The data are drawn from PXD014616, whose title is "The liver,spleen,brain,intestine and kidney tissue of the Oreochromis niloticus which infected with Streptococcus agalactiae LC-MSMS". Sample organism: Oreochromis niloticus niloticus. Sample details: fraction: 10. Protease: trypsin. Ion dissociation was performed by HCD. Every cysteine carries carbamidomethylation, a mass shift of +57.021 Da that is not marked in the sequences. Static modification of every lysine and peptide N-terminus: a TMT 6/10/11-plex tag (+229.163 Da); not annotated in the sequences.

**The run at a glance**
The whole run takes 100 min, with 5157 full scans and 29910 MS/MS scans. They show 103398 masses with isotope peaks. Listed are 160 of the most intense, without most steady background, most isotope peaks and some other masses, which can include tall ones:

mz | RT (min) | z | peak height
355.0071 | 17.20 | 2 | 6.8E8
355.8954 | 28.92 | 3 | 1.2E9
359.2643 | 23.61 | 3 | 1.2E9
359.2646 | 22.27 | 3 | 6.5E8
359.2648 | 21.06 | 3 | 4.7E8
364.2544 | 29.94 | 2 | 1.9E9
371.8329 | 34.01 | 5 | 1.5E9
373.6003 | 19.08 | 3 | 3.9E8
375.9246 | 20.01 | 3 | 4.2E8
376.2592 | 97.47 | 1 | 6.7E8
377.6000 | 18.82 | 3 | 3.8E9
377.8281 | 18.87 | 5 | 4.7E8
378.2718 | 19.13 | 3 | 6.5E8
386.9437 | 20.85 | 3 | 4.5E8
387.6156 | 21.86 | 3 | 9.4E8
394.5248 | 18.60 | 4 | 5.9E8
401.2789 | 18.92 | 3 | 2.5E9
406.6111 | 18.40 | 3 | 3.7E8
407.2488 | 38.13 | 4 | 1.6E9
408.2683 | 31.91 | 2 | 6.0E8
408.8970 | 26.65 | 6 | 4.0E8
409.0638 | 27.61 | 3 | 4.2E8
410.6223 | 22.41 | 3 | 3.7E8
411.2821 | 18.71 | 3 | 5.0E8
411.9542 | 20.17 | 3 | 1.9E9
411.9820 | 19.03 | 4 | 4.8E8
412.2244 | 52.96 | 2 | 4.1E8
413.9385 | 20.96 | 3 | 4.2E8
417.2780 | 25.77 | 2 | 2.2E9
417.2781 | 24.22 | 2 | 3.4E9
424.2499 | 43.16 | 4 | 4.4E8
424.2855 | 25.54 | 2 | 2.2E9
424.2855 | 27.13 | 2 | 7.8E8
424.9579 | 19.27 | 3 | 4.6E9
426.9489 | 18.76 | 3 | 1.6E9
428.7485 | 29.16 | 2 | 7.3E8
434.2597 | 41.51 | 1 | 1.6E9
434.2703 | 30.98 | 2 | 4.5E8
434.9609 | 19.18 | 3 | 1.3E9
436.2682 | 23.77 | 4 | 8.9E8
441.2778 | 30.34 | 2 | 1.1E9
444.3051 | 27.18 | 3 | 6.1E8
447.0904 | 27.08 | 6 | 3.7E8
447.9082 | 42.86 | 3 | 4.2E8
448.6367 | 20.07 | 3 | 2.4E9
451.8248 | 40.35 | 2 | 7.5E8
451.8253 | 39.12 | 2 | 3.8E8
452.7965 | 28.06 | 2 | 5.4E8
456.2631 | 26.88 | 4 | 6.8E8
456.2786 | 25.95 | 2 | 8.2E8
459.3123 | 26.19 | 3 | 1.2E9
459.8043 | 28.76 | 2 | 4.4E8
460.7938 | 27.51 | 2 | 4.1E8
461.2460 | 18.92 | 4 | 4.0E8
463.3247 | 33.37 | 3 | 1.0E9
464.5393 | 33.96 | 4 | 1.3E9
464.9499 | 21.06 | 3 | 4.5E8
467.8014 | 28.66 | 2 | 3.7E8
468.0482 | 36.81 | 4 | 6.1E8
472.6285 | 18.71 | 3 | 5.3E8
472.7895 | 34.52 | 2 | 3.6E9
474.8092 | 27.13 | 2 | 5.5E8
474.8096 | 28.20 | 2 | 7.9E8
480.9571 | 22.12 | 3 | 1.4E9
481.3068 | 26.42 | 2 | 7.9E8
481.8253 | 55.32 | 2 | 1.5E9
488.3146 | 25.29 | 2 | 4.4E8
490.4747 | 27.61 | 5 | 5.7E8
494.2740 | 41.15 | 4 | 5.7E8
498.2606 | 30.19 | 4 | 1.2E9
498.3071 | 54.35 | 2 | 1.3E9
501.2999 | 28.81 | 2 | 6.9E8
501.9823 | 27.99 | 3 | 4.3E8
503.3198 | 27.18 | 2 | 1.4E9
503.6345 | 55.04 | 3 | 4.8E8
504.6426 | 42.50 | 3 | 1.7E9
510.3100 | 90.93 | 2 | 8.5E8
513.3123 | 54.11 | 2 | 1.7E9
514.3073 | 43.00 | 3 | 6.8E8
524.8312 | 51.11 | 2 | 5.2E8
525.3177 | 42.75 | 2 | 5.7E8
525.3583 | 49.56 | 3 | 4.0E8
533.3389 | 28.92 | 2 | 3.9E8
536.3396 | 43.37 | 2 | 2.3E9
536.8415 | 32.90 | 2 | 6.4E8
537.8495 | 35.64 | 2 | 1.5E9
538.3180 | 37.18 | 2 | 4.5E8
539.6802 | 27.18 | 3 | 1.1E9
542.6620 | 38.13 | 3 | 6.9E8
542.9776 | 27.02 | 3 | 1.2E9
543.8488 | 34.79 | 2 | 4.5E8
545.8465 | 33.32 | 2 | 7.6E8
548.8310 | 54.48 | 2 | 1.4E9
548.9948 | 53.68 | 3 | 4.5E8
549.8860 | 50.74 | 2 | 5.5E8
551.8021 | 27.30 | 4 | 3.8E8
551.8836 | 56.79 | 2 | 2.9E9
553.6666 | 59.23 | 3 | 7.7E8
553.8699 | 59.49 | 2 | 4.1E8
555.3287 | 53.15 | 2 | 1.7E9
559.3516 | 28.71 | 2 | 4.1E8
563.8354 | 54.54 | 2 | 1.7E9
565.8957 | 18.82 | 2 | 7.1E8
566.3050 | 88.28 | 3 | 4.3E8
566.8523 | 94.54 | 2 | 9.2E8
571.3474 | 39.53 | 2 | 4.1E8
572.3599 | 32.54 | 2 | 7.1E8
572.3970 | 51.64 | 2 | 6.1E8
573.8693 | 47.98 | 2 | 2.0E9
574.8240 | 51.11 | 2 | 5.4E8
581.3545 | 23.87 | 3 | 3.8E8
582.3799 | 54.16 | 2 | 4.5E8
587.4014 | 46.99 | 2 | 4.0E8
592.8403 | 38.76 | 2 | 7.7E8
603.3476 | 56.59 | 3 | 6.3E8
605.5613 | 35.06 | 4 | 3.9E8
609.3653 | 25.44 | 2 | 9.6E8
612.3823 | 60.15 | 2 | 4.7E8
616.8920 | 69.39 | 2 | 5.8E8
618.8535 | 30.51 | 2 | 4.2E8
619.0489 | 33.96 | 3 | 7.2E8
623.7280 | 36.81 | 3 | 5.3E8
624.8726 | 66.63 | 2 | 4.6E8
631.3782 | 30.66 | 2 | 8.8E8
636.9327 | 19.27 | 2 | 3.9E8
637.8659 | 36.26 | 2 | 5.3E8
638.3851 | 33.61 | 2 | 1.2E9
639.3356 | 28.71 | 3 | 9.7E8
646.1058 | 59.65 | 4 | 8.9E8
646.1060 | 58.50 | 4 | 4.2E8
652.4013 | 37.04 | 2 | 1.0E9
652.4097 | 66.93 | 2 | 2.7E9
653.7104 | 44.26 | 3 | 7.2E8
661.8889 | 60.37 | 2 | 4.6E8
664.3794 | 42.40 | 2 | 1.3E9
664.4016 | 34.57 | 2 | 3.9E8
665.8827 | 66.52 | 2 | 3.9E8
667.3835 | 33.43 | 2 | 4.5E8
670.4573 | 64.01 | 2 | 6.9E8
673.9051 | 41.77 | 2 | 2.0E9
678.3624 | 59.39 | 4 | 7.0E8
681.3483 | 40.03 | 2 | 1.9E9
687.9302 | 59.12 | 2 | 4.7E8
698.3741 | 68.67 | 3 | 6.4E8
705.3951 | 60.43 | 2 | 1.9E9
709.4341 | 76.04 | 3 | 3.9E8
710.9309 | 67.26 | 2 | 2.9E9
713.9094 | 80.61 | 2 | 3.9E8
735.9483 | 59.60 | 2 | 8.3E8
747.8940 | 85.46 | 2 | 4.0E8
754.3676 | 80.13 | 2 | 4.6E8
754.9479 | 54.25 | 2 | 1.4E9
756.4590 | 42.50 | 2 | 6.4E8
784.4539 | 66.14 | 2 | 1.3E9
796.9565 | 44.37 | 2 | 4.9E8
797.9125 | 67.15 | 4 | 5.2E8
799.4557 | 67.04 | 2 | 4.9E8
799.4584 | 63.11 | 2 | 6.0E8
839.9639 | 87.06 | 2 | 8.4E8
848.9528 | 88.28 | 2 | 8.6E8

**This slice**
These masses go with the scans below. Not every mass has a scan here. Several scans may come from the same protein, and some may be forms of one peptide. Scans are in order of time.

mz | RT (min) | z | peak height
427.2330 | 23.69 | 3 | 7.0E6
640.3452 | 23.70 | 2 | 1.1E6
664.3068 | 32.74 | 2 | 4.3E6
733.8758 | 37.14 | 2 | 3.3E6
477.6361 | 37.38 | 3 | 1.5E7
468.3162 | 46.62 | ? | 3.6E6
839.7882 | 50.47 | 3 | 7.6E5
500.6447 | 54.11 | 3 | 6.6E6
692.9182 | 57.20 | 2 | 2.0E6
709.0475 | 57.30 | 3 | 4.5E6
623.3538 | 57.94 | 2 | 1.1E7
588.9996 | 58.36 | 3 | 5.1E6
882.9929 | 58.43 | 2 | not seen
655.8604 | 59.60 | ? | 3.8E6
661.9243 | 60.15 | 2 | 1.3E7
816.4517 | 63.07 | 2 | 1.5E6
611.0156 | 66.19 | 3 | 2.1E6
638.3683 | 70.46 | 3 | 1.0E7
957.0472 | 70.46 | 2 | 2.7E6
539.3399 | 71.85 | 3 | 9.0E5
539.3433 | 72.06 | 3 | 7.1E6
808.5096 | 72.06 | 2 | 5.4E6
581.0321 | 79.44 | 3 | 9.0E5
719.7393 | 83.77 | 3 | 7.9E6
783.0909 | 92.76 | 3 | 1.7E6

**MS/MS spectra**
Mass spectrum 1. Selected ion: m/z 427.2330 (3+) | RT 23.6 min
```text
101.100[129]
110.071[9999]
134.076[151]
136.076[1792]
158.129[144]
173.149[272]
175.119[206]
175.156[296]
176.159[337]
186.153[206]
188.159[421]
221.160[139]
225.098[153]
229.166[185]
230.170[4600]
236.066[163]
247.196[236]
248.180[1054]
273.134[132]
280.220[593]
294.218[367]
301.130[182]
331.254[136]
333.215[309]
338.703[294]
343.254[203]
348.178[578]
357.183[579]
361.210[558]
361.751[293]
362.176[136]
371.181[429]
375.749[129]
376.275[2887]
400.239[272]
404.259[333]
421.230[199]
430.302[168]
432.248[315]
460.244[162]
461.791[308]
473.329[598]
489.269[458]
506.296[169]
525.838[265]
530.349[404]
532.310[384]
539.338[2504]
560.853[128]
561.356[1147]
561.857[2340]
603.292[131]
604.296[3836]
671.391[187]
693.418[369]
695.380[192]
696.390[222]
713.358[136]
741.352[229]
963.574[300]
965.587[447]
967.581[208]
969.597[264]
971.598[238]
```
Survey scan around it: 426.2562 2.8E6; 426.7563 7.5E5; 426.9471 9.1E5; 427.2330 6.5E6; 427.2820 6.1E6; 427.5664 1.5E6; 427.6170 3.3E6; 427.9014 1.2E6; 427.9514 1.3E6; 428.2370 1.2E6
Fragment annotation: 110.071 (imm(H)) | 136.076 (imm(Y)) | 230.170 (cleaved tag) | 273.134 (HY-CO internal) | 301.130 (HY internal) | 333.215 (a1) | 338.703 (y3 2+) | 361.210 (b1) | 362.176 (b5-H2O 2+) | 371.181 (b5 2+) | 376.275 (y1) | 421.230 (parent-H2O 3+) | 432.248 (b2) | 460.244 (y6 2+) | 489.269 (b3) | 539.338 (y2) | 604.296 (b4) | 713.358 (a5) | 741.352 (b5)
Potential peptides:
  MAGDHYK (firm, 99%)
Source protein: protein deglycase (PARK7, A0A669D8K1)

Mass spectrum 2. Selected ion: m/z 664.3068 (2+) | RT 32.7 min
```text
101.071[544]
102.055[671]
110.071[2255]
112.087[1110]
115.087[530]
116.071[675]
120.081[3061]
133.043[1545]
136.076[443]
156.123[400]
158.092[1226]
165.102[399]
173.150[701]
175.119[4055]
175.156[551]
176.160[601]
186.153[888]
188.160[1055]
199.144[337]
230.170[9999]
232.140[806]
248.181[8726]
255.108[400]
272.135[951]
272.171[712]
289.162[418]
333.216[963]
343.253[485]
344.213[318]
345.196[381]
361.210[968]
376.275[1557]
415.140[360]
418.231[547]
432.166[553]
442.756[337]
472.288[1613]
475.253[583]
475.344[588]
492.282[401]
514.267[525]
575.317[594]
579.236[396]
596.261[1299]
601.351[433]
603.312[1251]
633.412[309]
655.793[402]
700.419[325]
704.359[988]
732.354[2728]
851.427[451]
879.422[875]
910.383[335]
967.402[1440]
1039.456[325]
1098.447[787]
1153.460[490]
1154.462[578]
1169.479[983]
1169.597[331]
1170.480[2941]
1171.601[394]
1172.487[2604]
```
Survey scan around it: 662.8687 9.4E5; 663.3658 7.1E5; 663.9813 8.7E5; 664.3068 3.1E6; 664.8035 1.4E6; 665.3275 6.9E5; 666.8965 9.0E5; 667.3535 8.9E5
Fragment annotation: 101.071 (imm(Q)) | 102.055 (imm(E)) | 112.087 (imm(R-NH3)) | 120.081 (imm(F)) | 133.043 (imm(C(cam))) | 158.092 (y1-NH3) | 175.119 (y1) | 230.170 (cleaved tag) | 272.135 (y2-NH3) | 289.162 (y2) | 333.216 (a1) | 361.210 (b1) | 418.231 (b2) | 432.166 (y3-NH3) | 475.253 (b3) | 575.317 (a4) | 579.236 (y4-NH3) | 596.261 (y4) | 603.312 (b4) | 655.793 (parent-NH3 2+) | 704.359 (a5) | 732.354 (b5) | 851.427 (a6) | 879.422 (b6) | 910.383 (y7) | 967.402 (y8) | 1039.456 (b7)
Potential peptides:
  MGGQEFCNR (firm, 99%)
Source protein: Atlastin 3 (ATL3, A0A669D0E7)

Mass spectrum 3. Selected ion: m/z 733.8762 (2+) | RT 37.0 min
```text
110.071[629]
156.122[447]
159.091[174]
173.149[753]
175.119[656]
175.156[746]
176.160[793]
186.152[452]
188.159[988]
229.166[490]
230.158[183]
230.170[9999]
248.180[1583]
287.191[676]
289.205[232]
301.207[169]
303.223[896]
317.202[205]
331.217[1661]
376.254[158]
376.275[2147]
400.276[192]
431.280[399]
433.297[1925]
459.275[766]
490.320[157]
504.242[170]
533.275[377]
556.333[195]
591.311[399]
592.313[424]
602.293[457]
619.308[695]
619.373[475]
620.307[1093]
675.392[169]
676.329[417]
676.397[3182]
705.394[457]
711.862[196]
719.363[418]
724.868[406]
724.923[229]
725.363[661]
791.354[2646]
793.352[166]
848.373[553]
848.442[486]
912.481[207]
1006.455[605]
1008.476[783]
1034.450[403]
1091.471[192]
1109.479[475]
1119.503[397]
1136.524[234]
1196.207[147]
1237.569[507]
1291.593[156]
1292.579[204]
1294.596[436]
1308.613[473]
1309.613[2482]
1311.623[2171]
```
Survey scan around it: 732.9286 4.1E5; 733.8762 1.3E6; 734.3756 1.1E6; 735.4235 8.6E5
Fragment annotation: 159.091 (imm(W)) | 230.170 (cleaved tag) | 303.223 (a1) | 331.217 (b1) | 376.275 (y1) | 431.280 (a2) | 433.297 (y2) | 459.275 (b2) | 591.311 (a3) | 619.308 (b3) | 619.373 (y3) | 676.329 (b4) | 676.397 (y4) | 724.868 (parent-H2O 2+) | 725.363 (parent-NH3 2+) | 791.354 (b5) | 848.373 (b6) | 848.442 (y6) | 1006.455 (a7) | 1008.476 (y7) | 1034.450 (b7) | 1091.471 (b8) | 1119.503 (y8-NH3) | 1136.524 (y8)
Potential peptides:
  TQCGDGWGK (firm, 99%)
Source protein: Ig-like domain-containing protein (A0A669BZZ1)

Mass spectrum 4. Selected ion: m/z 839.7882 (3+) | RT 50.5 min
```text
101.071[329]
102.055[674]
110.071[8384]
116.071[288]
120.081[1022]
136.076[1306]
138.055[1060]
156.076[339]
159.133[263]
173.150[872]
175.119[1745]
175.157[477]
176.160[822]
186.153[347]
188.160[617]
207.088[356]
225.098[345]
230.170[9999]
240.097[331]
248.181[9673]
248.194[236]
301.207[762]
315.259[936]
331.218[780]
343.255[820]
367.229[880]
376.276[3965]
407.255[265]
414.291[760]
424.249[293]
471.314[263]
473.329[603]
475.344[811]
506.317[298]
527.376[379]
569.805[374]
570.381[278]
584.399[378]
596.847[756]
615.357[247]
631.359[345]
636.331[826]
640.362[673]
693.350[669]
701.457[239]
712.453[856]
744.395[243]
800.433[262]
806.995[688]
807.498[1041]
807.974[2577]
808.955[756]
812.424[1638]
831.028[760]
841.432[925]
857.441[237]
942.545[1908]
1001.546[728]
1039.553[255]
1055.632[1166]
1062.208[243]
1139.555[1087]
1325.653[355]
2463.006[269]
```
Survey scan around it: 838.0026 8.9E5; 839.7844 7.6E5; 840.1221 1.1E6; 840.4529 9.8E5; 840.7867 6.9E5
Fragment annotation: 101.071 (imm(Q)) | 102.055 (imm(E)) | 110.071 (imm(H)) | 230.170 (cleaved tag) | 301.207 (b1) | 376.276 (y1) | 414.291 (b2) | 475.344 (y2) | 527.376 (b3) | 584.399 (b4) | 596.847 (b9 2+) | 631.359 (b10-H2O 2+) | 640.362 (b10 2+) | 712.453 (b5) | 942.545 (b7) | 1055.632 (b8) | 1139.555 (y8) | 1325.653 (y10)
Potential peptides:
  AILGQTELHSVSNSSECVK (firm, 99%)
Source protein: GTPase IMAP family member 8 (LOC102080448, A0A669BZ05)

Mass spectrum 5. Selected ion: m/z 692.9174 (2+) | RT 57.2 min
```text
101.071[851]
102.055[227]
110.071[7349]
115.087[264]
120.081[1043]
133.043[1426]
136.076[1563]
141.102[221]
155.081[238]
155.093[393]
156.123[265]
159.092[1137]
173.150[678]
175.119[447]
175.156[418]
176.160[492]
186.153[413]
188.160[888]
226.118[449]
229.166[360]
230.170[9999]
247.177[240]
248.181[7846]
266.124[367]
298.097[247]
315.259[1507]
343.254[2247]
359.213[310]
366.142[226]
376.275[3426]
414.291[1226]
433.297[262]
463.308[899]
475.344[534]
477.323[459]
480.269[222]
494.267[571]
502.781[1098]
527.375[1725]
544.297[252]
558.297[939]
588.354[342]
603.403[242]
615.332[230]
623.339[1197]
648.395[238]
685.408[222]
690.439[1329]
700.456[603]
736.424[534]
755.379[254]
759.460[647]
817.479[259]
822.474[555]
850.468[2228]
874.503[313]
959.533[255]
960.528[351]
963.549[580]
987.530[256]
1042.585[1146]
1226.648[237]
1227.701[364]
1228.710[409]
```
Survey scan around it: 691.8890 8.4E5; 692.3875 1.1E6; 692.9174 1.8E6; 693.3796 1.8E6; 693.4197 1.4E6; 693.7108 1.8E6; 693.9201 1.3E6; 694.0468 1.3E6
Fragment annotation: 159.092 (imm(W)) | 230.170 (cleaved tag) | 315.259 (a1) | 343.254 (b1) | 376.275 (y1) | 477.323 (y2) | 817.479 (y5) | 874.503 (y6) | 1042.585 (y8)
Potential peptides:
  LPAGPGWTK (tentative, 60%)
Source protein: Anoctamin (ano10b, I3JYG2), if the peptide is right

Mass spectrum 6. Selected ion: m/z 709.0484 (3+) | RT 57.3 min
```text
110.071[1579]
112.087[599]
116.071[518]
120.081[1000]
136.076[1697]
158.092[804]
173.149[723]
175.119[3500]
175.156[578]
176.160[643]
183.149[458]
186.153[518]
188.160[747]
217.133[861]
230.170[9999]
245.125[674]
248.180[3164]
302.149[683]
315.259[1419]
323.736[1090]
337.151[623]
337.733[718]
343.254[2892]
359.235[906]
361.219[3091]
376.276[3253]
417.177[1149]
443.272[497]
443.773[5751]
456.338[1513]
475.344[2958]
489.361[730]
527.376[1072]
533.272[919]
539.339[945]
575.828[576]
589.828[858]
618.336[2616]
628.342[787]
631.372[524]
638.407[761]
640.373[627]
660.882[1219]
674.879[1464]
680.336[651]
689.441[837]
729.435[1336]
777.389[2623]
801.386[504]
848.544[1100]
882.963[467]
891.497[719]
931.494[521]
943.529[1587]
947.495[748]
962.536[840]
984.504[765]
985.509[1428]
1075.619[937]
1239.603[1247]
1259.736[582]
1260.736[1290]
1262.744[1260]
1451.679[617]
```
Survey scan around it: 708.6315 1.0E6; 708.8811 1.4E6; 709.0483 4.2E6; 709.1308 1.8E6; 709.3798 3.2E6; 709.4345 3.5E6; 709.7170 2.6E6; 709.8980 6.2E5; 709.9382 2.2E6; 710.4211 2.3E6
Fragment annotation: 112.087 (imm(R-NH3)) | 120.081 (imm(F)) | 136.076 (imm(Y)) | 158.092 (y1-NH3) | 175.119 (y1) | 230.170 (cleaved tag) | 245.125 (y2-NH3) | 302.149 (PFG internal) | 337.733 (b2 2+) | 361.219 (y3) | 417.177 (PFGD internal) | 443.773 (b4 2+) | 533.272 (y5) | 589.828 (b6 2+) | 618.336 (b7 2+) | 674.879 (b8 2+) | 680.336 (y6) | 777.389 (y7) | 882.963 (b12 2+) | 947.495 (y9) | 1239.603 (y11) | 1451.679 (y13)
Potential peptides:
  SKPDYEGLPFGDVSR (firm, 99%)
Source protein: Sulfhydryl oxidase (QSOX1, I3J0L8)

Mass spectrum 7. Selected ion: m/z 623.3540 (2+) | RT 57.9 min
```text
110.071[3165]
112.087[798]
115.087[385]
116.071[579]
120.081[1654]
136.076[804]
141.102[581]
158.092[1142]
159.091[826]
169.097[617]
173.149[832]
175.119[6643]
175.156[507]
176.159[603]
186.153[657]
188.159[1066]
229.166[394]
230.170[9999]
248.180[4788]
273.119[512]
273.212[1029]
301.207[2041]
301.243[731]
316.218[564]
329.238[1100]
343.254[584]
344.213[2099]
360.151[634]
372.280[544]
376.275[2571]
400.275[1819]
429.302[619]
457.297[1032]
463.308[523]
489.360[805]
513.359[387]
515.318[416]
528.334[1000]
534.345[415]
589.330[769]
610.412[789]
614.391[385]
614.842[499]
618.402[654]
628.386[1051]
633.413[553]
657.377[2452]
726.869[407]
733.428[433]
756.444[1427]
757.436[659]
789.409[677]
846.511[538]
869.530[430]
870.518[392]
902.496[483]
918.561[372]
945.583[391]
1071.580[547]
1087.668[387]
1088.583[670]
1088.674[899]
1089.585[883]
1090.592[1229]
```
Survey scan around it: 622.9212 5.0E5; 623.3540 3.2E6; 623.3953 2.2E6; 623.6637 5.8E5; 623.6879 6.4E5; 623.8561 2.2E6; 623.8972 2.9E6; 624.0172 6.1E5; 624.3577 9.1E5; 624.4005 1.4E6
Fragment annotation: 112.087 (imm(R-NH3)) | 158.092 (y1-NH3) | 175.119 (y1) | 230.170 (cleaved tag) | 273.119 (y2-NH3) | 316.218 (a1) | 344.213 (b1) | 360.151 (y3-NH3) | 429.302 (a2) | 457.297 (b2) | 528.334 (b3) | 589.330 (y5) | 614.842 (parent-NH3 2+) | 657.377 (b4) | 756.444 (b5) | 789.409 (y7) | 869.530 (b6) | 902.496 (y8) | 1071.580 (b8)
Potential peptides:
  NLAEVLSDR (firm, 99%)
Source protein: Stomatin (EPB72)-like 3b (stoml3b, I3JAX1)

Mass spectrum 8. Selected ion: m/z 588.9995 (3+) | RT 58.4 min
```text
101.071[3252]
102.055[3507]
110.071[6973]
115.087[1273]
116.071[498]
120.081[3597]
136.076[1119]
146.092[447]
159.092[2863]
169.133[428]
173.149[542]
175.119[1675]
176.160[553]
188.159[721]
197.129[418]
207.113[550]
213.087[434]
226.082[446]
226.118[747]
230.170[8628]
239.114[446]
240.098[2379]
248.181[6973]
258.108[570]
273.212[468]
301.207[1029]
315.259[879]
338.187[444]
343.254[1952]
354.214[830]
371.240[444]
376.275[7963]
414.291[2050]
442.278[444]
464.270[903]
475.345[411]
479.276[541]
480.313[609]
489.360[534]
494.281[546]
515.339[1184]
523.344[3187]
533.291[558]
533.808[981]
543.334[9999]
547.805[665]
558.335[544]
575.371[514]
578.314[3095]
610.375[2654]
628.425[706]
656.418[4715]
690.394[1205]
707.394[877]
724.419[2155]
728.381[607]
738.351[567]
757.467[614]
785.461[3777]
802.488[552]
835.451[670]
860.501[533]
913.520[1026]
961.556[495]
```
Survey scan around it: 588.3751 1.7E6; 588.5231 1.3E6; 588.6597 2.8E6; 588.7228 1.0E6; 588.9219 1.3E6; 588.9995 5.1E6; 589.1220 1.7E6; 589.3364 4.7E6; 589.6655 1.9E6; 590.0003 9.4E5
Fragment annotation: 101.071 (imm(Q)) | 102.055 (imm(E)) | 120.081 (imm(F)) | 230.170 (cleaved tag) | 240.098 (EQ-H2O internal) | 258.108 (EQ internal) | 315.259 (a1) | 343.254 (b1) | 376.275 (y1) | 414.291 (b2) | 515.339 (a3) | 523.344 (y2) | 543.334 (b3) | 610.375 (y3) | 628.425 (a4) | 656.418 (b4) | 707.394 (y4-NH3) | 724.419 (y4) | 757.467 (a5) | 785.461 (b5) | 835.451 (y5-NH3) | 913.520 (b6)
Potential peptides:
  LAEIEQQNSFK (firm, 99%)
Source protein: Cytochrome b5 (CYB5A, I3K6U1)

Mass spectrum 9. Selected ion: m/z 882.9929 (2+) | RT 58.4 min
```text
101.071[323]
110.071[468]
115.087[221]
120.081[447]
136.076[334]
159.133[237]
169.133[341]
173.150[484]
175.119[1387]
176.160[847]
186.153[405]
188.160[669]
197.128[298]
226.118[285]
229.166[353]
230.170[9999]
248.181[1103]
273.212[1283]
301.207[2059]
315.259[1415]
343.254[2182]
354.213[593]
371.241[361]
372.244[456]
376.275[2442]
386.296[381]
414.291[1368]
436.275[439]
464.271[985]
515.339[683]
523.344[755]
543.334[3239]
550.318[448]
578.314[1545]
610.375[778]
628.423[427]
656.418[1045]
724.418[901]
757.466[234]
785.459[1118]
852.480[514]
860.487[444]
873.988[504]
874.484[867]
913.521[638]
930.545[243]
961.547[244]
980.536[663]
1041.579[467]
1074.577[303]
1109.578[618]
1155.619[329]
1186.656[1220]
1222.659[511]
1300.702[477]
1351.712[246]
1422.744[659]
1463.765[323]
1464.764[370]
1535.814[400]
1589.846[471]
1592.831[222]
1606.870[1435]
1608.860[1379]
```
The same neutral mass as scan 8, in a different charge state and at about the same time. The peaks in common include scan 8's b3, b4, b5, b6, y1, y2, y3 and y4.
Fragment annotation: 101.071 (imm(Q)) | 120.081 (imm(F)) | 230.170 (cleaved tag) | 315.259 (a1) | 343.254 (b1) | 376.275 (y1) | 386.296 (a2) | 414.291 (b2) | 515.339 (a3) | 523.344 (y2) | 543.334 (b3) | 610.375 (y3) | 628.423 (a4) | 656.418 (b4) | 724.418 (y4) | 757.466 (a5) | 785.459 (b5) | 852.480 (y5) | 873.988 (parent-H2O 2+) | 874.484 (parent-NH3 2+) | 913.521 (b6) | 980.536 (y6) | 1041.579 (b7) | 1109.578 (y7) | 1155.619 (b8) | 1222.659 (y8) | 1351.712 (y9) | 1422.744 (y10)
Potential peptides:
  LAEIEQQNSFK (firm, 99%)
Source protein: Cytochrome b5 (CYB5A, I3K6U1)

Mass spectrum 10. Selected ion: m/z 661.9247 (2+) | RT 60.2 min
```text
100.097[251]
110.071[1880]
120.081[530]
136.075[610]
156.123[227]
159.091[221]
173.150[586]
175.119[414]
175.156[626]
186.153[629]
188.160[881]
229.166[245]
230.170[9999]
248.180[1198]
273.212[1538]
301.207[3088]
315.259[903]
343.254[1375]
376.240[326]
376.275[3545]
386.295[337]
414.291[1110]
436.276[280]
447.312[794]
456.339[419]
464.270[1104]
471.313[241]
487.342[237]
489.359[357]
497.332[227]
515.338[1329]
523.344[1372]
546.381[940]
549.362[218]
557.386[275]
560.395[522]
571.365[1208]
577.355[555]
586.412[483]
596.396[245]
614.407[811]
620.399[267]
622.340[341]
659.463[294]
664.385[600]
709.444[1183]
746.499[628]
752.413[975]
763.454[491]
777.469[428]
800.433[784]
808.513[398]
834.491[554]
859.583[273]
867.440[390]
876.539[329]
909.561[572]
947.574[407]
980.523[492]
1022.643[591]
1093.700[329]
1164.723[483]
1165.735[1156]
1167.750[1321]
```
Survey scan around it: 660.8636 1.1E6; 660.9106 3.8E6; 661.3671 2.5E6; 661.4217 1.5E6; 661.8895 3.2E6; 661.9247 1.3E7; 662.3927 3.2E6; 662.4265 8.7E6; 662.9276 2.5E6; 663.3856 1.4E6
Fragment annotation: 136.075 (imm(Y)) | 230.170 (cleaved tag) | 273.212 (a1) | 301.207 (b1) | 376.275 (y1) | 436.276 (a2) | 447.312 (y2) | 464.270 (b2) | 549.362 (a3) | 560.395 (y3) | 577.355 (b3) | 659.463 (y4) | 664.385 (b4) | 746.499 (y5) | 763.454 (b5) | 859.583 (y6) | 876.539 (b6) | 947.574 (b7) | 1022.643 (y7)
Potential peptides:
  AYISVLAK (firm, 98%)
Source protein: Sulfhydryl oxidase (QSOX1, I3J0L8)
Likely co-fragmented peptide: ALTVYGLK, charge 2, m/z 661.93; its peaks: 414.291 (b2) | 489.359 (y2) | 515.338 (b3) | 546.381 (y3) | 614.407 (b4) | 709.444 (y4) | 777.469 (b5) | 808.513 (y5) | 834.491 (b6) | 909.561 (y6)

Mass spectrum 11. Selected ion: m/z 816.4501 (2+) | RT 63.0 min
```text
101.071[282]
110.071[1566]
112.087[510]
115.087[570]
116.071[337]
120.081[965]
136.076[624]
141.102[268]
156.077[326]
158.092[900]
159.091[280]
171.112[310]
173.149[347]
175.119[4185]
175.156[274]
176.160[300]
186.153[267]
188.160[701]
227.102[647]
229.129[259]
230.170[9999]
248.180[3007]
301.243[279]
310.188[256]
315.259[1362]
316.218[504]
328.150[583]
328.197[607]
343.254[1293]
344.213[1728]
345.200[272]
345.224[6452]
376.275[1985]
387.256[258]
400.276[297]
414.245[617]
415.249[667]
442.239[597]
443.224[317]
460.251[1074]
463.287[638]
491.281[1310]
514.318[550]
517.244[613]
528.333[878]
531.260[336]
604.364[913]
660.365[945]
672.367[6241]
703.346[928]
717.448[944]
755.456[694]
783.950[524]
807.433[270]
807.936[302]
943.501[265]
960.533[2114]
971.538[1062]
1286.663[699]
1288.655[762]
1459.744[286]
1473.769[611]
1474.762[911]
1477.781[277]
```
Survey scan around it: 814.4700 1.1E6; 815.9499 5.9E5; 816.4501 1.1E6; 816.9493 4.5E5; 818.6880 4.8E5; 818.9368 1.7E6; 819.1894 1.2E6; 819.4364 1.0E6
Fragment annotation: 101.071 (imm(Q)) | 112.087 (imm(R-NH3)) | 158.092 (y1-NH3) | 175.119 (y1) | 230.170 (cleaved tag) | 315.259 (a1) | 328.197 (y3-NH3) | 343.254 (b1) | 345.224 (y3) | 400.276 (b2) | 442.239 (y4-H2O) | 443.224 (y4-NH3) | 460.251 (y4) | 514.318 (b3) | 660.365 (y6) | 755.456 (b5) | 807.433 (parent-NH3 2+) | 807.936 (parent-NH3 2+ isotope) | 971.538 (b7) | 1288.655 (y12)
Potential peptides:
  IGNLQTDLSDGLR as its M+1 isotope (good, 85%)
Source protein: Filamin A (flna, I3KN85)

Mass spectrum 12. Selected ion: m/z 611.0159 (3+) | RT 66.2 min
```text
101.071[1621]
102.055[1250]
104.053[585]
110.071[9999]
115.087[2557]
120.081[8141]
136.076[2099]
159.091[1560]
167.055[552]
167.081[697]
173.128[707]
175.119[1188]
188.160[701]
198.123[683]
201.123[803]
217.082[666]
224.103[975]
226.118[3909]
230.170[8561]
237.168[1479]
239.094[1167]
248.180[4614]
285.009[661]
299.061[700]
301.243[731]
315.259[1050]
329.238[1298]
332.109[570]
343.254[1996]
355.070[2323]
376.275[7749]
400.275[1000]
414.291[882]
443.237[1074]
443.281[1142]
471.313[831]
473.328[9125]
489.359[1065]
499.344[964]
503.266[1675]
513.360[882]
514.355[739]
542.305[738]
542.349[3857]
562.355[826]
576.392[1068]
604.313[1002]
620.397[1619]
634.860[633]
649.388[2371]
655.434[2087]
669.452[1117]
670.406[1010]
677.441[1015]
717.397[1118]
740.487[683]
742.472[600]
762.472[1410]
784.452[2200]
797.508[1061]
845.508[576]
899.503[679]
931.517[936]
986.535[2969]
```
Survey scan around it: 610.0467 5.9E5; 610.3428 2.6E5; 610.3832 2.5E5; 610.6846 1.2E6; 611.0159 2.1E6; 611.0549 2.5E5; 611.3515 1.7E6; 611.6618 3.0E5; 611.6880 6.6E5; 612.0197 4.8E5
Fragment annotation: 101.071 (imm(Q)) | 102.055 (imm(E)) | 120.081 (imm(F)) | 230.170 (cleaved tag) | 237.168 (y2 2+) | 315.259 (a1) | 332.109 (SED internal) | 343.254 (b1) | 376.275 (y1) | 414.291 (b2) | 471.313 (b3) | 473.328 (y2) | 514.355 (a4) | 542.349 (b4) | 620.397 (y3) | 655.434 (b5) | 742.472 (b6) | 845.508 (y5) | 986.535 (b8)
Potential peptides:
  LAGALSEDPQFPK (firm, 99%)
Source protein: Sulfhydryl oxidase (QSOX1, I3J0L8)

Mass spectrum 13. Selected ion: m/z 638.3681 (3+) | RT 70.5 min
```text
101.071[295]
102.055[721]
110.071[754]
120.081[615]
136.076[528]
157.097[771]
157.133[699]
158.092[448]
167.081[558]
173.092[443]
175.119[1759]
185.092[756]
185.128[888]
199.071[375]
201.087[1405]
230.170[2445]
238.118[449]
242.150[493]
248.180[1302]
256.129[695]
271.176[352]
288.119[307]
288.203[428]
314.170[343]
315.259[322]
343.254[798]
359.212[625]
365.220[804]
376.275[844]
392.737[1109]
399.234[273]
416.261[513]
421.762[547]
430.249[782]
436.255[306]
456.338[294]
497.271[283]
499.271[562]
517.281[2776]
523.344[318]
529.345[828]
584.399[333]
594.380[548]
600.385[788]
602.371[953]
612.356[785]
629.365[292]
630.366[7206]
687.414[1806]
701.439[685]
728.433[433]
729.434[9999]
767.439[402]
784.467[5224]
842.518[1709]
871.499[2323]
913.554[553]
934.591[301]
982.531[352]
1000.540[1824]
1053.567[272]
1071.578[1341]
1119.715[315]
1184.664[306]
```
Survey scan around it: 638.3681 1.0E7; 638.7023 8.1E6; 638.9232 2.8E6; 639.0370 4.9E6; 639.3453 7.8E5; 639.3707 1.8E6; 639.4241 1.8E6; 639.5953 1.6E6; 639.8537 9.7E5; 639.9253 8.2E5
Fragment annotation: 101.071 (imm(Q)) | 102.055 (imm(E)) | 157.097 (SP-CO internal) | 157.133 (IA-CO internal) | 158.092 (y1-NH3) | 167.081 (SP-H2O internal) | 173.092 (AE-CO internal) | 175.119 (y1) | 185.092 (SP internal) | 185.128 (IA internal) | 201.087 (AE internal) | 230.170 (cleaved tag) | 238.118 (PSA-H2O internal) | 242.150 (LQ internal) | 256.129 (PSA internal) | 271.176 (y2-NH3) | 288.119 (AES internal) | 288.203 (y2) | 314.170 (IAE internal) | 359.212 (b1) | 392.737 (y7 2+) | 399.234 (y3-NH3) | 416.261 (y3) | 430.249 (b2) | 436.255 (y8 2+) | 497.271 (PSALQ internal) | 499.271 (b3-H2O) | 517.281 (b3) | 529.345 (y4) | 600.385 (y5) | 602.371 (a4) | 612.356 (b4-H2O) | 630.366 (b4) | 687.414 (y6) | 701.439 (a5) | 729.434 (b5) | 767.439 (y7-NH3) | 784.467 (y7) | 842.518 (b6) | 871.499 (y8) | 913.554 (b7) | 982.531 (y9-H2O) | 1000.540 (y9) | 1053.567 (y10-H2O) | 1071.578 (y10) | 1184.664 (y11)
Potential peptides:
  EASLVIAESPSALQLR (firm, 99%)
Source protein: Stomatin (EPB72)-like 3b (stoml3b, I3JAX1)

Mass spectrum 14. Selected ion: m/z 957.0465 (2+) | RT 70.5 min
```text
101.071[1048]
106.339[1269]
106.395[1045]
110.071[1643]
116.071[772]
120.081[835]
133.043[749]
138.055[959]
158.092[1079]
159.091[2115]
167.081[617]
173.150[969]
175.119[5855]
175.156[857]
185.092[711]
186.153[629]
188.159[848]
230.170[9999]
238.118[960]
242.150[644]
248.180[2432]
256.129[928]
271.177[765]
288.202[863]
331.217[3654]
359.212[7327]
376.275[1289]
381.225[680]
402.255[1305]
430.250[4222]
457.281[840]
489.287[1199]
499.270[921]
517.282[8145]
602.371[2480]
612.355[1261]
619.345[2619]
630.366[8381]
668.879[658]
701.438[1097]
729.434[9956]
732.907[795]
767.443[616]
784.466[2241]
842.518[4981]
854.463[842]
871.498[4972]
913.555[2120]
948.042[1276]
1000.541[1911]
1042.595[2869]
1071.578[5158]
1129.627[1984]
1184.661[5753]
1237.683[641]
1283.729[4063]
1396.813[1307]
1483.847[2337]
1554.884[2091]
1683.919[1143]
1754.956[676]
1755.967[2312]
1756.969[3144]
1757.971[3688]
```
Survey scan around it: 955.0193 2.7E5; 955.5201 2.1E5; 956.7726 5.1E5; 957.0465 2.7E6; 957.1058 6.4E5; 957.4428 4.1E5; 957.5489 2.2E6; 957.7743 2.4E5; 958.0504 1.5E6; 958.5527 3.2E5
Same neutral mass as scan 13, at another charge and at about the same time. Shared peaks include scan 13's b7, y1, y2, y7, y8, y9, y10 and y11.
Fragment annotation: 101.071 (imm(Q)) | 158.092 (y1-NH3) | 167.081 (SP-H2O internal) | 175.119 (y1) | 185.092 (SP internal) | 230.170 (cleaved tag) | 238.118 (PSA-H2O internal) | 242.150 (LQ internal) | 256.129 (PSA internal) | 271.177 (y2-NH3) | 288.202 (y2) | 331.217 (a1) | 359.212 (b1) | 402.255 (a2) | 430.250 (b2) | 489.287 (a3) | 499.270 (b3-H2O) | 517.282 (b3) | 602.371 (a4) | 612.355 (b4-H2O) | 630.366 (b4) | 701.438 (a5) | 729.434 (b5) | 767.443 (y7-NH3) | 784.466 (y7) | 842.518 (b6) | 871.498 (y8) | 913.555 (b7) | 948.042 (parent-H2O 2+) | 1000.541 (y9) | 1042.595 (b8) | 1071.578 (y10) | 1129.627 (b9) | 1184.661 (y11) | 1283.729 (y12) | 1396.813 (y13) | 1483.847 (y14) | 1554.884 (y15)
Potential peptides:
  EASLVIAESPSALQLR (firm, 99%)
Source protein: Stomatin (EPB72)-like 3b (stoml3b, I3JAX1)

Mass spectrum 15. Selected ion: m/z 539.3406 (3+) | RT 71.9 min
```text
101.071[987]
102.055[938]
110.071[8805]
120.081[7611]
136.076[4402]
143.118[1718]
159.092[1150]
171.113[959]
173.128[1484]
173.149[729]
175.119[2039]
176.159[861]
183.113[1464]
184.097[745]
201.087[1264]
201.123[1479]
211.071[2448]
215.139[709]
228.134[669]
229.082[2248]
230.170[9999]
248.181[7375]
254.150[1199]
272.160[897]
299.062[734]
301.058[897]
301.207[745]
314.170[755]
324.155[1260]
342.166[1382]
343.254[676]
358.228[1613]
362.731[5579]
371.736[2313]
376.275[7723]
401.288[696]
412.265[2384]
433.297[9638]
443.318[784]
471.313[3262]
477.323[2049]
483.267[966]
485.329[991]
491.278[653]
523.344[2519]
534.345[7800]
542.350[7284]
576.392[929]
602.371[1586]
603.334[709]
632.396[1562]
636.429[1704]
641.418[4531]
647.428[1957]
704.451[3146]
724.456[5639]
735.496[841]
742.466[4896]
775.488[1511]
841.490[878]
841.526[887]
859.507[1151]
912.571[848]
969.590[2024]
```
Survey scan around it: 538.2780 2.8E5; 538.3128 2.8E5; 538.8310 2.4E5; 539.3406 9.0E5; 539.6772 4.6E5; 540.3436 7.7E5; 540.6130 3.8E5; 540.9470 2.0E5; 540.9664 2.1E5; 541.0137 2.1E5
Fragment annotation: 143.118 (GI-CO internal) | 171.113 (GI internal) | 173.128 (VT-CO internal) | 183.113 (VT-H2O internal) | 201.123 (VT internal) | 215.139 (LT internal) | 228.134 (VAG internal) | 230.170 (cleaved tag) | 254.150 (AVT-H2O internal) | 272.160 (AVT internal) | 301.207 (b1) | 358.228 (b2) | 376.275 (y1) | 433.297 (y2) | 443.318 (a3) | 471.313 (b3) | 534.345 (y3) | 542.350 (b4) | 641.418 (b5) | 647.428 (y4) | 704.451 (y5) | 724.456 (b6-H2O) | 742.466 (b6) | 775.488 (y6) | 841.526 (b7) | 912.571 (b8) | 969.590 (b9)
Potential peptides:
  AGIAVTVAGLTGK (firm, 99%)
Source protein: protein deglycase (PARK7, A0A669D8K1)

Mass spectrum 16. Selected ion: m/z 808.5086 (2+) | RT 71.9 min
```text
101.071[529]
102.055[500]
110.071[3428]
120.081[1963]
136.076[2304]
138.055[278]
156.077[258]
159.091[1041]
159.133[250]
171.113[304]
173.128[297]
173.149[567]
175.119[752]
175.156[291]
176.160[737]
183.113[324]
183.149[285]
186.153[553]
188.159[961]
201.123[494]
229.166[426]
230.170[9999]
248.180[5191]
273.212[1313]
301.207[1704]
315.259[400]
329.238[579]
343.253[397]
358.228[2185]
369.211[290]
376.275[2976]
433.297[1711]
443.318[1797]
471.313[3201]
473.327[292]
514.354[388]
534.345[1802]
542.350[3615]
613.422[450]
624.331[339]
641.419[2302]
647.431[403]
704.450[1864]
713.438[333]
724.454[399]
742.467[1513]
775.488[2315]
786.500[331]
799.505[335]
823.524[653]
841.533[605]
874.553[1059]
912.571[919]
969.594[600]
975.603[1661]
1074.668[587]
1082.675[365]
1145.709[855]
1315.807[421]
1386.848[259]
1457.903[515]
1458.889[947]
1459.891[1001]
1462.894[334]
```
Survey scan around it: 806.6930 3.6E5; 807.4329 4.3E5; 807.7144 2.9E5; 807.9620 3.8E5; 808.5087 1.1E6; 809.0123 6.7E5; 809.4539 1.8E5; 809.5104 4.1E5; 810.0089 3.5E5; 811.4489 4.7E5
The same neutral mass as scan 15, at another charge and at about the same time. Recurring here: scan 15's b8, b9, y1, y2, y3, y4, y5 and y6.
Fragment annotation: 171.113 (GI internal) | 173.128 (VT-CO internal) | 183.113 (VT-H2O internal) | 201.123 (VT internal) | 230.170 (cleaved tag) | 273.212 (a1) | 301.207 (b1) | 358.228 (b2) | 376.275 (y1) | 433.297 (y2) | 443.318 (a3) | 471.313 (b3) | 514.354 (a4) | 534.345 (y3) | 542.350 (b4) | 613.422 (a5) | 641.419 (b5) | 647.431 (y4) | 704.450 (y5) | 724.454 (b6-H2O) | 742.467 (b6) | 775.488 (y6) | 799.505 (parent-H2O 2+) | 823.524 (b7-H2O) | 841.533 (b7) | 874.553 (y7) | 912.571 (b8) | 969.594 (b9) | 975.603 (y8) | 1074.668 (y9) | 1082.675 (b10) | 1145.709 (y10) | 1315.807 (y12)
Potential peptides:
  AGIAVTVAGLTGK (firm, 99%)
Source protein: protein deglycase (PARK7, A0A669D8K1)

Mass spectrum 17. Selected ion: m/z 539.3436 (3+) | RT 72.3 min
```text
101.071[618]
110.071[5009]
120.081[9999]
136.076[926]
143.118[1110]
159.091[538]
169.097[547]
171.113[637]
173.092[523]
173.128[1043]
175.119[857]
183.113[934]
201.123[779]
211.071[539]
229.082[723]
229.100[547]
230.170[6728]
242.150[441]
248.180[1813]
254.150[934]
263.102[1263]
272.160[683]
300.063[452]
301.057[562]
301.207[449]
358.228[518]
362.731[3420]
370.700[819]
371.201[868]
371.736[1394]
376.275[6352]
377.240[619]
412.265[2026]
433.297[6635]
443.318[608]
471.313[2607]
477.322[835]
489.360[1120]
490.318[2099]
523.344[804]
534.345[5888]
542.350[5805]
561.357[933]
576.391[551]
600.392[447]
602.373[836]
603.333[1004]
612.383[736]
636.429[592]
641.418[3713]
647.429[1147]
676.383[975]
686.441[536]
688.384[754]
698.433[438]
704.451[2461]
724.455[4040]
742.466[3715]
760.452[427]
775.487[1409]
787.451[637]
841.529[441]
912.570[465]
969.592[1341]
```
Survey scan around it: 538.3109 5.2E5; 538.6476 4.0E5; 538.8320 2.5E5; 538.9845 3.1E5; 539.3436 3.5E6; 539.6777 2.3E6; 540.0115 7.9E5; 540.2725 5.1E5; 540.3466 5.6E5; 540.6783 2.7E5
The same neutral mass as scan 16, in a different charge state and at about the same time. Shared peaks include scan 16's b8, b9, y1, y2, y3, y4, y5 and y6.
Fragment annotation: 143.118 (GI-CO internal) | 171.113 (GI internal) | 173.128 (VT-CO internal) | 183.113 (VT-H2O internal) | 201.123 (VT internal) | 230.170 (cleaved tag) | 242.150 (GIA internal) | 254.150 (AVT-H2O internal) | 272.160 (AVT internal) | 301.207 (b1) | 358.228 (b2) | 376.275 (y1) | 433.297 (y2) | 443.318 (a3) | 471.313 (b3) | 534.345 (y3) | 542.350 (b4) | 641.418 (b5) | 647.429 (y4) | 686.441 (y5-H2O) | 704.451 (y5) | 724.455 (b6-H2O) | 742.466 (b6) | 775.487 (y6) | 841.529 (b7) | 912.570 (b8) | 969.592 (b9)
Potential peptides:
  AGIAVTVAGLTGK (firm, 99%)
Source protein: protein deglycase (PARK7, A0A669D8K1)

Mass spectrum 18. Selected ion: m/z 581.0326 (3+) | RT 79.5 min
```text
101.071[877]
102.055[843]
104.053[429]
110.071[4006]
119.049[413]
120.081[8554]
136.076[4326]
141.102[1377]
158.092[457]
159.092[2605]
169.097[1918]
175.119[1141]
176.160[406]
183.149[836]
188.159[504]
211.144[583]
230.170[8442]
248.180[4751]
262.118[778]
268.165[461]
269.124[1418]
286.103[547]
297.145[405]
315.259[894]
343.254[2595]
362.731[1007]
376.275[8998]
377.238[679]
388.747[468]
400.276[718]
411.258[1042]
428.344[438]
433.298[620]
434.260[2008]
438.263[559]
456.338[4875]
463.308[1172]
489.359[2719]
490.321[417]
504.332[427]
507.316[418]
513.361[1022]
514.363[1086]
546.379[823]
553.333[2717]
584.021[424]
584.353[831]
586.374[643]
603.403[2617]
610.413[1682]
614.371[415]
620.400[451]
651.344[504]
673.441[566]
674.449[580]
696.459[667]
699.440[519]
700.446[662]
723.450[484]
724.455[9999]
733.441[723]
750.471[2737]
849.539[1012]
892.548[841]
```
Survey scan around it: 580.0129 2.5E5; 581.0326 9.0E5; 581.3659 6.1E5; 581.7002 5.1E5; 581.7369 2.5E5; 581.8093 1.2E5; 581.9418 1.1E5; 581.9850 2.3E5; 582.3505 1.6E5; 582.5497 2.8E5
Fragment annotation: 120.081 (imm(F)) | 141.102 (PA-CO internal) | 169.097 (PA internal) | 183.149 (LP-CO internal) | 211.144 (LP internal) | 230.170 (cleaved tag) | 262.118 (FN internal) | 268.165 (LPG internal) | 269.124 (PGN internal) | 315.259 (a1) | 343.254 (b1) | 376.275 (y1) | 428.344 (a2) | 456.338 (b2) | 489.359 (y2) | 586.374 (y3-NH3) | 603.403 (y3) | 610.413 (b4) | 696.459 (a5) | 724.455 (b5) | 733.441 (y4-NH3) | 750.471 (y4) | 849.539 (y5) | 892.548 (b7)
Potential peptides:
  LLPGNPAVFNLK (firm, 99%)
Source protein: E3 SUMO-protein ligase RanBP2 (RANBP2, A0A669CRE8)

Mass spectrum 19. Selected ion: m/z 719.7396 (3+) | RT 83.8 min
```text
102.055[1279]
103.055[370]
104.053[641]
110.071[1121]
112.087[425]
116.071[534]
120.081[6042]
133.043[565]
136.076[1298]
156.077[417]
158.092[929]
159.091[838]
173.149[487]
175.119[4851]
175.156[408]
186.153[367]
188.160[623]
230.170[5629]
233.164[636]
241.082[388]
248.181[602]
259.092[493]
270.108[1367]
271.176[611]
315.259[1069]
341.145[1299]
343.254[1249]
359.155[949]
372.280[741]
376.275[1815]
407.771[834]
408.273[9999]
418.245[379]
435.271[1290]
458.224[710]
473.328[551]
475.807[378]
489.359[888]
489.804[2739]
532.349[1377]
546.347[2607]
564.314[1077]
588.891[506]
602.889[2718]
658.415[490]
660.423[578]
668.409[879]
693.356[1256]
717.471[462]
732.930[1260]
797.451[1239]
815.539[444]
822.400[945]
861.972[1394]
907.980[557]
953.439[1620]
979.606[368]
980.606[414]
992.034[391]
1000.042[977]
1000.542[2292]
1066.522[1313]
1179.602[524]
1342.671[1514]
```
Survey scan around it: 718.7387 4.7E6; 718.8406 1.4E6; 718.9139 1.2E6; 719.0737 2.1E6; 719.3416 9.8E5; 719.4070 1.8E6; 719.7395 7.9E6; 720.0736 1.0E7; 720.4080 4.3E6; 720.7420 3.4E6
Fragment annotation: 102.055 (imm(E)) | 104.053 (imm(M)) | 112.087 (imm(R-NH3)) | 120.081 (imm(F)) | 136.076 (imm(Y)) | 158.092 (y1-NH3) | 175.119 (y1) | 230.170 (cleaved tag) | 241.082 (EE-H2O internal) | 259.092 (EE internal) | 271.176 (y2-NH3) | 315.259 (a1) | 343.254 (b1) | 408.273 (b3 2+) | 418.245 (y3-NH3) | 435.271 (y3) | 489.804 (b4 2+) | 546.347 (b5 2+) | 564.314 (y4) | 602.889 (b6 2+) | 668.409 (b7 2+) | 693.356 (y5) | 732.930 (b8 2+) | 797.451 (b9 2+) | 815.539 (b3) | 822.400 (y6) | 861.972 (b10 2+) | 907.980 (y12 2+) | 953.439 (y7) | 1066.522 (y8) | 1179.602 (y9) | 1342.671 (y10)
Potential peptides:
  IKDYLLMEEEFIR (firm, 99%)
Source protein: 26S proteasome regulatory subunit 4 (PSMC1, I3IXY1)

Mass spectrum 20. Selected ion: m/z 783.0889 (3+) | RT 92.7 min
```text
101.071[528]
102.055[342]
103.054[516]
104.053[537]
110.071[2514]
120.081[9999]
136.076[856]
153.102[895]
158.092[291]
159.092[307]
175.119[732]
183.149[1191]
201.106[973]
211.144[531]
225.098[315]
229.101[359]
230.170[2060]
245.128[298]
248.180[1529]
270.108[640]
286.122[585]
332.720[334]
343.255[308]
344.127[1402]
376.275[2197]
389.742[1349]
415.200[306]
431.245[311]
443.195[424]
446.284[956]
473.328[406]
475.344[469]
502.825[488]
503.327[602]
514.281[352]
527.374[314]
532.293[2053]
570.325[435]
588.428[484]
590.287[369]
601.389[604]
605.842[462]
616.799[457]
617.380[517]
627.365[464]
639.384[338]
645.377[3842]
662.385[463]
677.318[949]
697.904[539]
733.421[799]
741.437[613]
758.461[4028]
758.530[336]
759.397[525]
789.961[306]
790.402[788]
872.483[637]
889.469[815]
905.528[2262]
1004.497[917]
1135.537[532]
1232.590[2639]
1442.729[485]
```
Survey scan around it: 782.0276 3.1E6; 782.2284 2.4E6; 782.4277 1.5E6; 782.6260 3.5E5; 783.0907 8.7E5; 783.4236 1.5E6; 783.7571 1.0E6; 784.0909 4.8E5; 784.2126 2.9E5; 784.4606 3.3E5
Fragment annotation: 104.053 (imm(M)) | 110.071 (imm(H)) | 120.081 (imm(F)) | 158.092 (y1-NH3) | 175.119 (y1) | 183.149 (PL-CO internal) | 201.106 (PM-CO internal) | 211.144 (PL internal) | 225.098 (SH internal) | 229.101 (PM internal) | 230.170 (cleaved tag) | 245.128 (FP internal) | 344.127 (PMD internal) | 431.245 (b2) | 443.195 (PMDV internal) | 514.281 (b3-H2O) | 532.293 (b3) | 590.287 (y4) | 616.799 (y10 2+) | 617.380 (a4) | 627.365 (b4-H2O) | 645.377 (b4) | 677.318 (y5) | 741.437 (b5-NH3) | 758.461 (b5) | 790.402 (y6) | 889.469 (y7) | 905.528 (b6) | 1004.497 (y8) | 1135.537 (y9) | 1232.590 (y10) | 1442.729 (y12)
Potential peptides:
  NSTIIFPLPMDVISHFMR (firm, 99%)
Source protein: Stomatin (EPB72)-like 3b (stoml3b, I3JAX1)

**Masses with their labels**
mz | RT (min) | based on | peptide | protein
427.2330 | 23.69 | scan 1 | MAGDHYK | PARK7
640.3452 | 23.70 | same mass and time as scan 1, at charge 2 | MAGDHYK | PARK7
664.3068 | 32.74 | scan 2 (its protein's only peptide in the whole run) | MGGQEFCNR | ATL3 (rests on one peptide)
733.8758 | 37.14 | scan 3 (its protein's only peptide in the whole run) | TQCGDGWGK | Ig-like domain-containing protein (A0A669BZZ1) (rests on one peptide)
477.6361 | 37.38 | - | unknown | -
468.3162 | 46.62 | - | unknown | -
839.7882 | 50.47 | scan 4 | AILGQTELHSVSNSSECVK | GTPase IMAP family member 8 (A0A669BZ05)
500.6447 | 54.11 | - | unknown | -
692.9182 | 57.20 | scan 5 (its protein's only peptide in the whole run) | LPAGPGWTK (uncertain) | ano10b, if the peptide is right (rests on one peptide)
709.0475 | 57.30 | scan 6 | SKPDYEGLPFGDVSR | QSOX1
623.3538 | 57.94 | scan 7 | NLAEVLSDR | stoml3b
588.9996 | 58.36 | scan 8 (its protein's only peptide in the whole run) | LAEIEQQNSFK | CYB5A (rests on one peptide)
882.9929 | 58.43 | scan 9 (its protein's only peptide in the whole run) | LAEIEQQNSFK | CYB5A (rests on one peptide)
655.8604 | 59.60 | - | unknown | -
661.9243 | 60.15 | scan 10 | AYISVLAK | QSOX1
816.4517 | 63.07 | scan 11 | IGNLQTDLSDGLR as its M+1 isotope | flna
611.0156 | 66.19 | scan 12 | LAGALSEDPQFPK | QSOX1
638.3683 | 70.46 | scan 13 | EASLVIAESPSALQLR | stoml3b
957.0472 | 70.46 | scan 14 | EASLVIAESPSALQLR | stoml3b
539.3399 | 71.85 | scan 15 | AGIAVTVAGLTGK | PARK7
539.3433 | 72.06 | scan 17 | AGIAVTVAGLTGK | PARK7
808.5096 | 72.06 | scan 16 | AGIAVTVAGLTGK | PARK7
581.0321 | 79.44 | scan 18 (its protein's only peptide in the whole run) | LLPGNPAVFNLK | RANBP2 (rests on one peptide)
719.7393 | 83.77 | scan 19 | IKDYLLMEEEFIR | PSMC1
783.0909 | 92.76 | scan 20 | NSTIIFPLPMDVISHFMR | stoml3b

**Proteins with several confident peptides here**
- Scans 1, 15, 16 and 17: 2 peptides of protein deglycase (PARK7, A0A669D8K1). These scans cover residues 36-48 and 141-147 of its 196 residues.
- Scans 6, 10 and 12: 3 peptides of Sulfhydryl oxidase (QSOX1, I3J0L8). These scans cover residues 136-150, 341-348 and 492-504 of its 819 residues.
- Scans 7, 13, 14 and 20: 3 peptides of Stomatin (EPB72)-like 3b (stoml3b, I3JAX1). These scans cover residues 160-168, 237-252 and 265-282 of its 283 residues.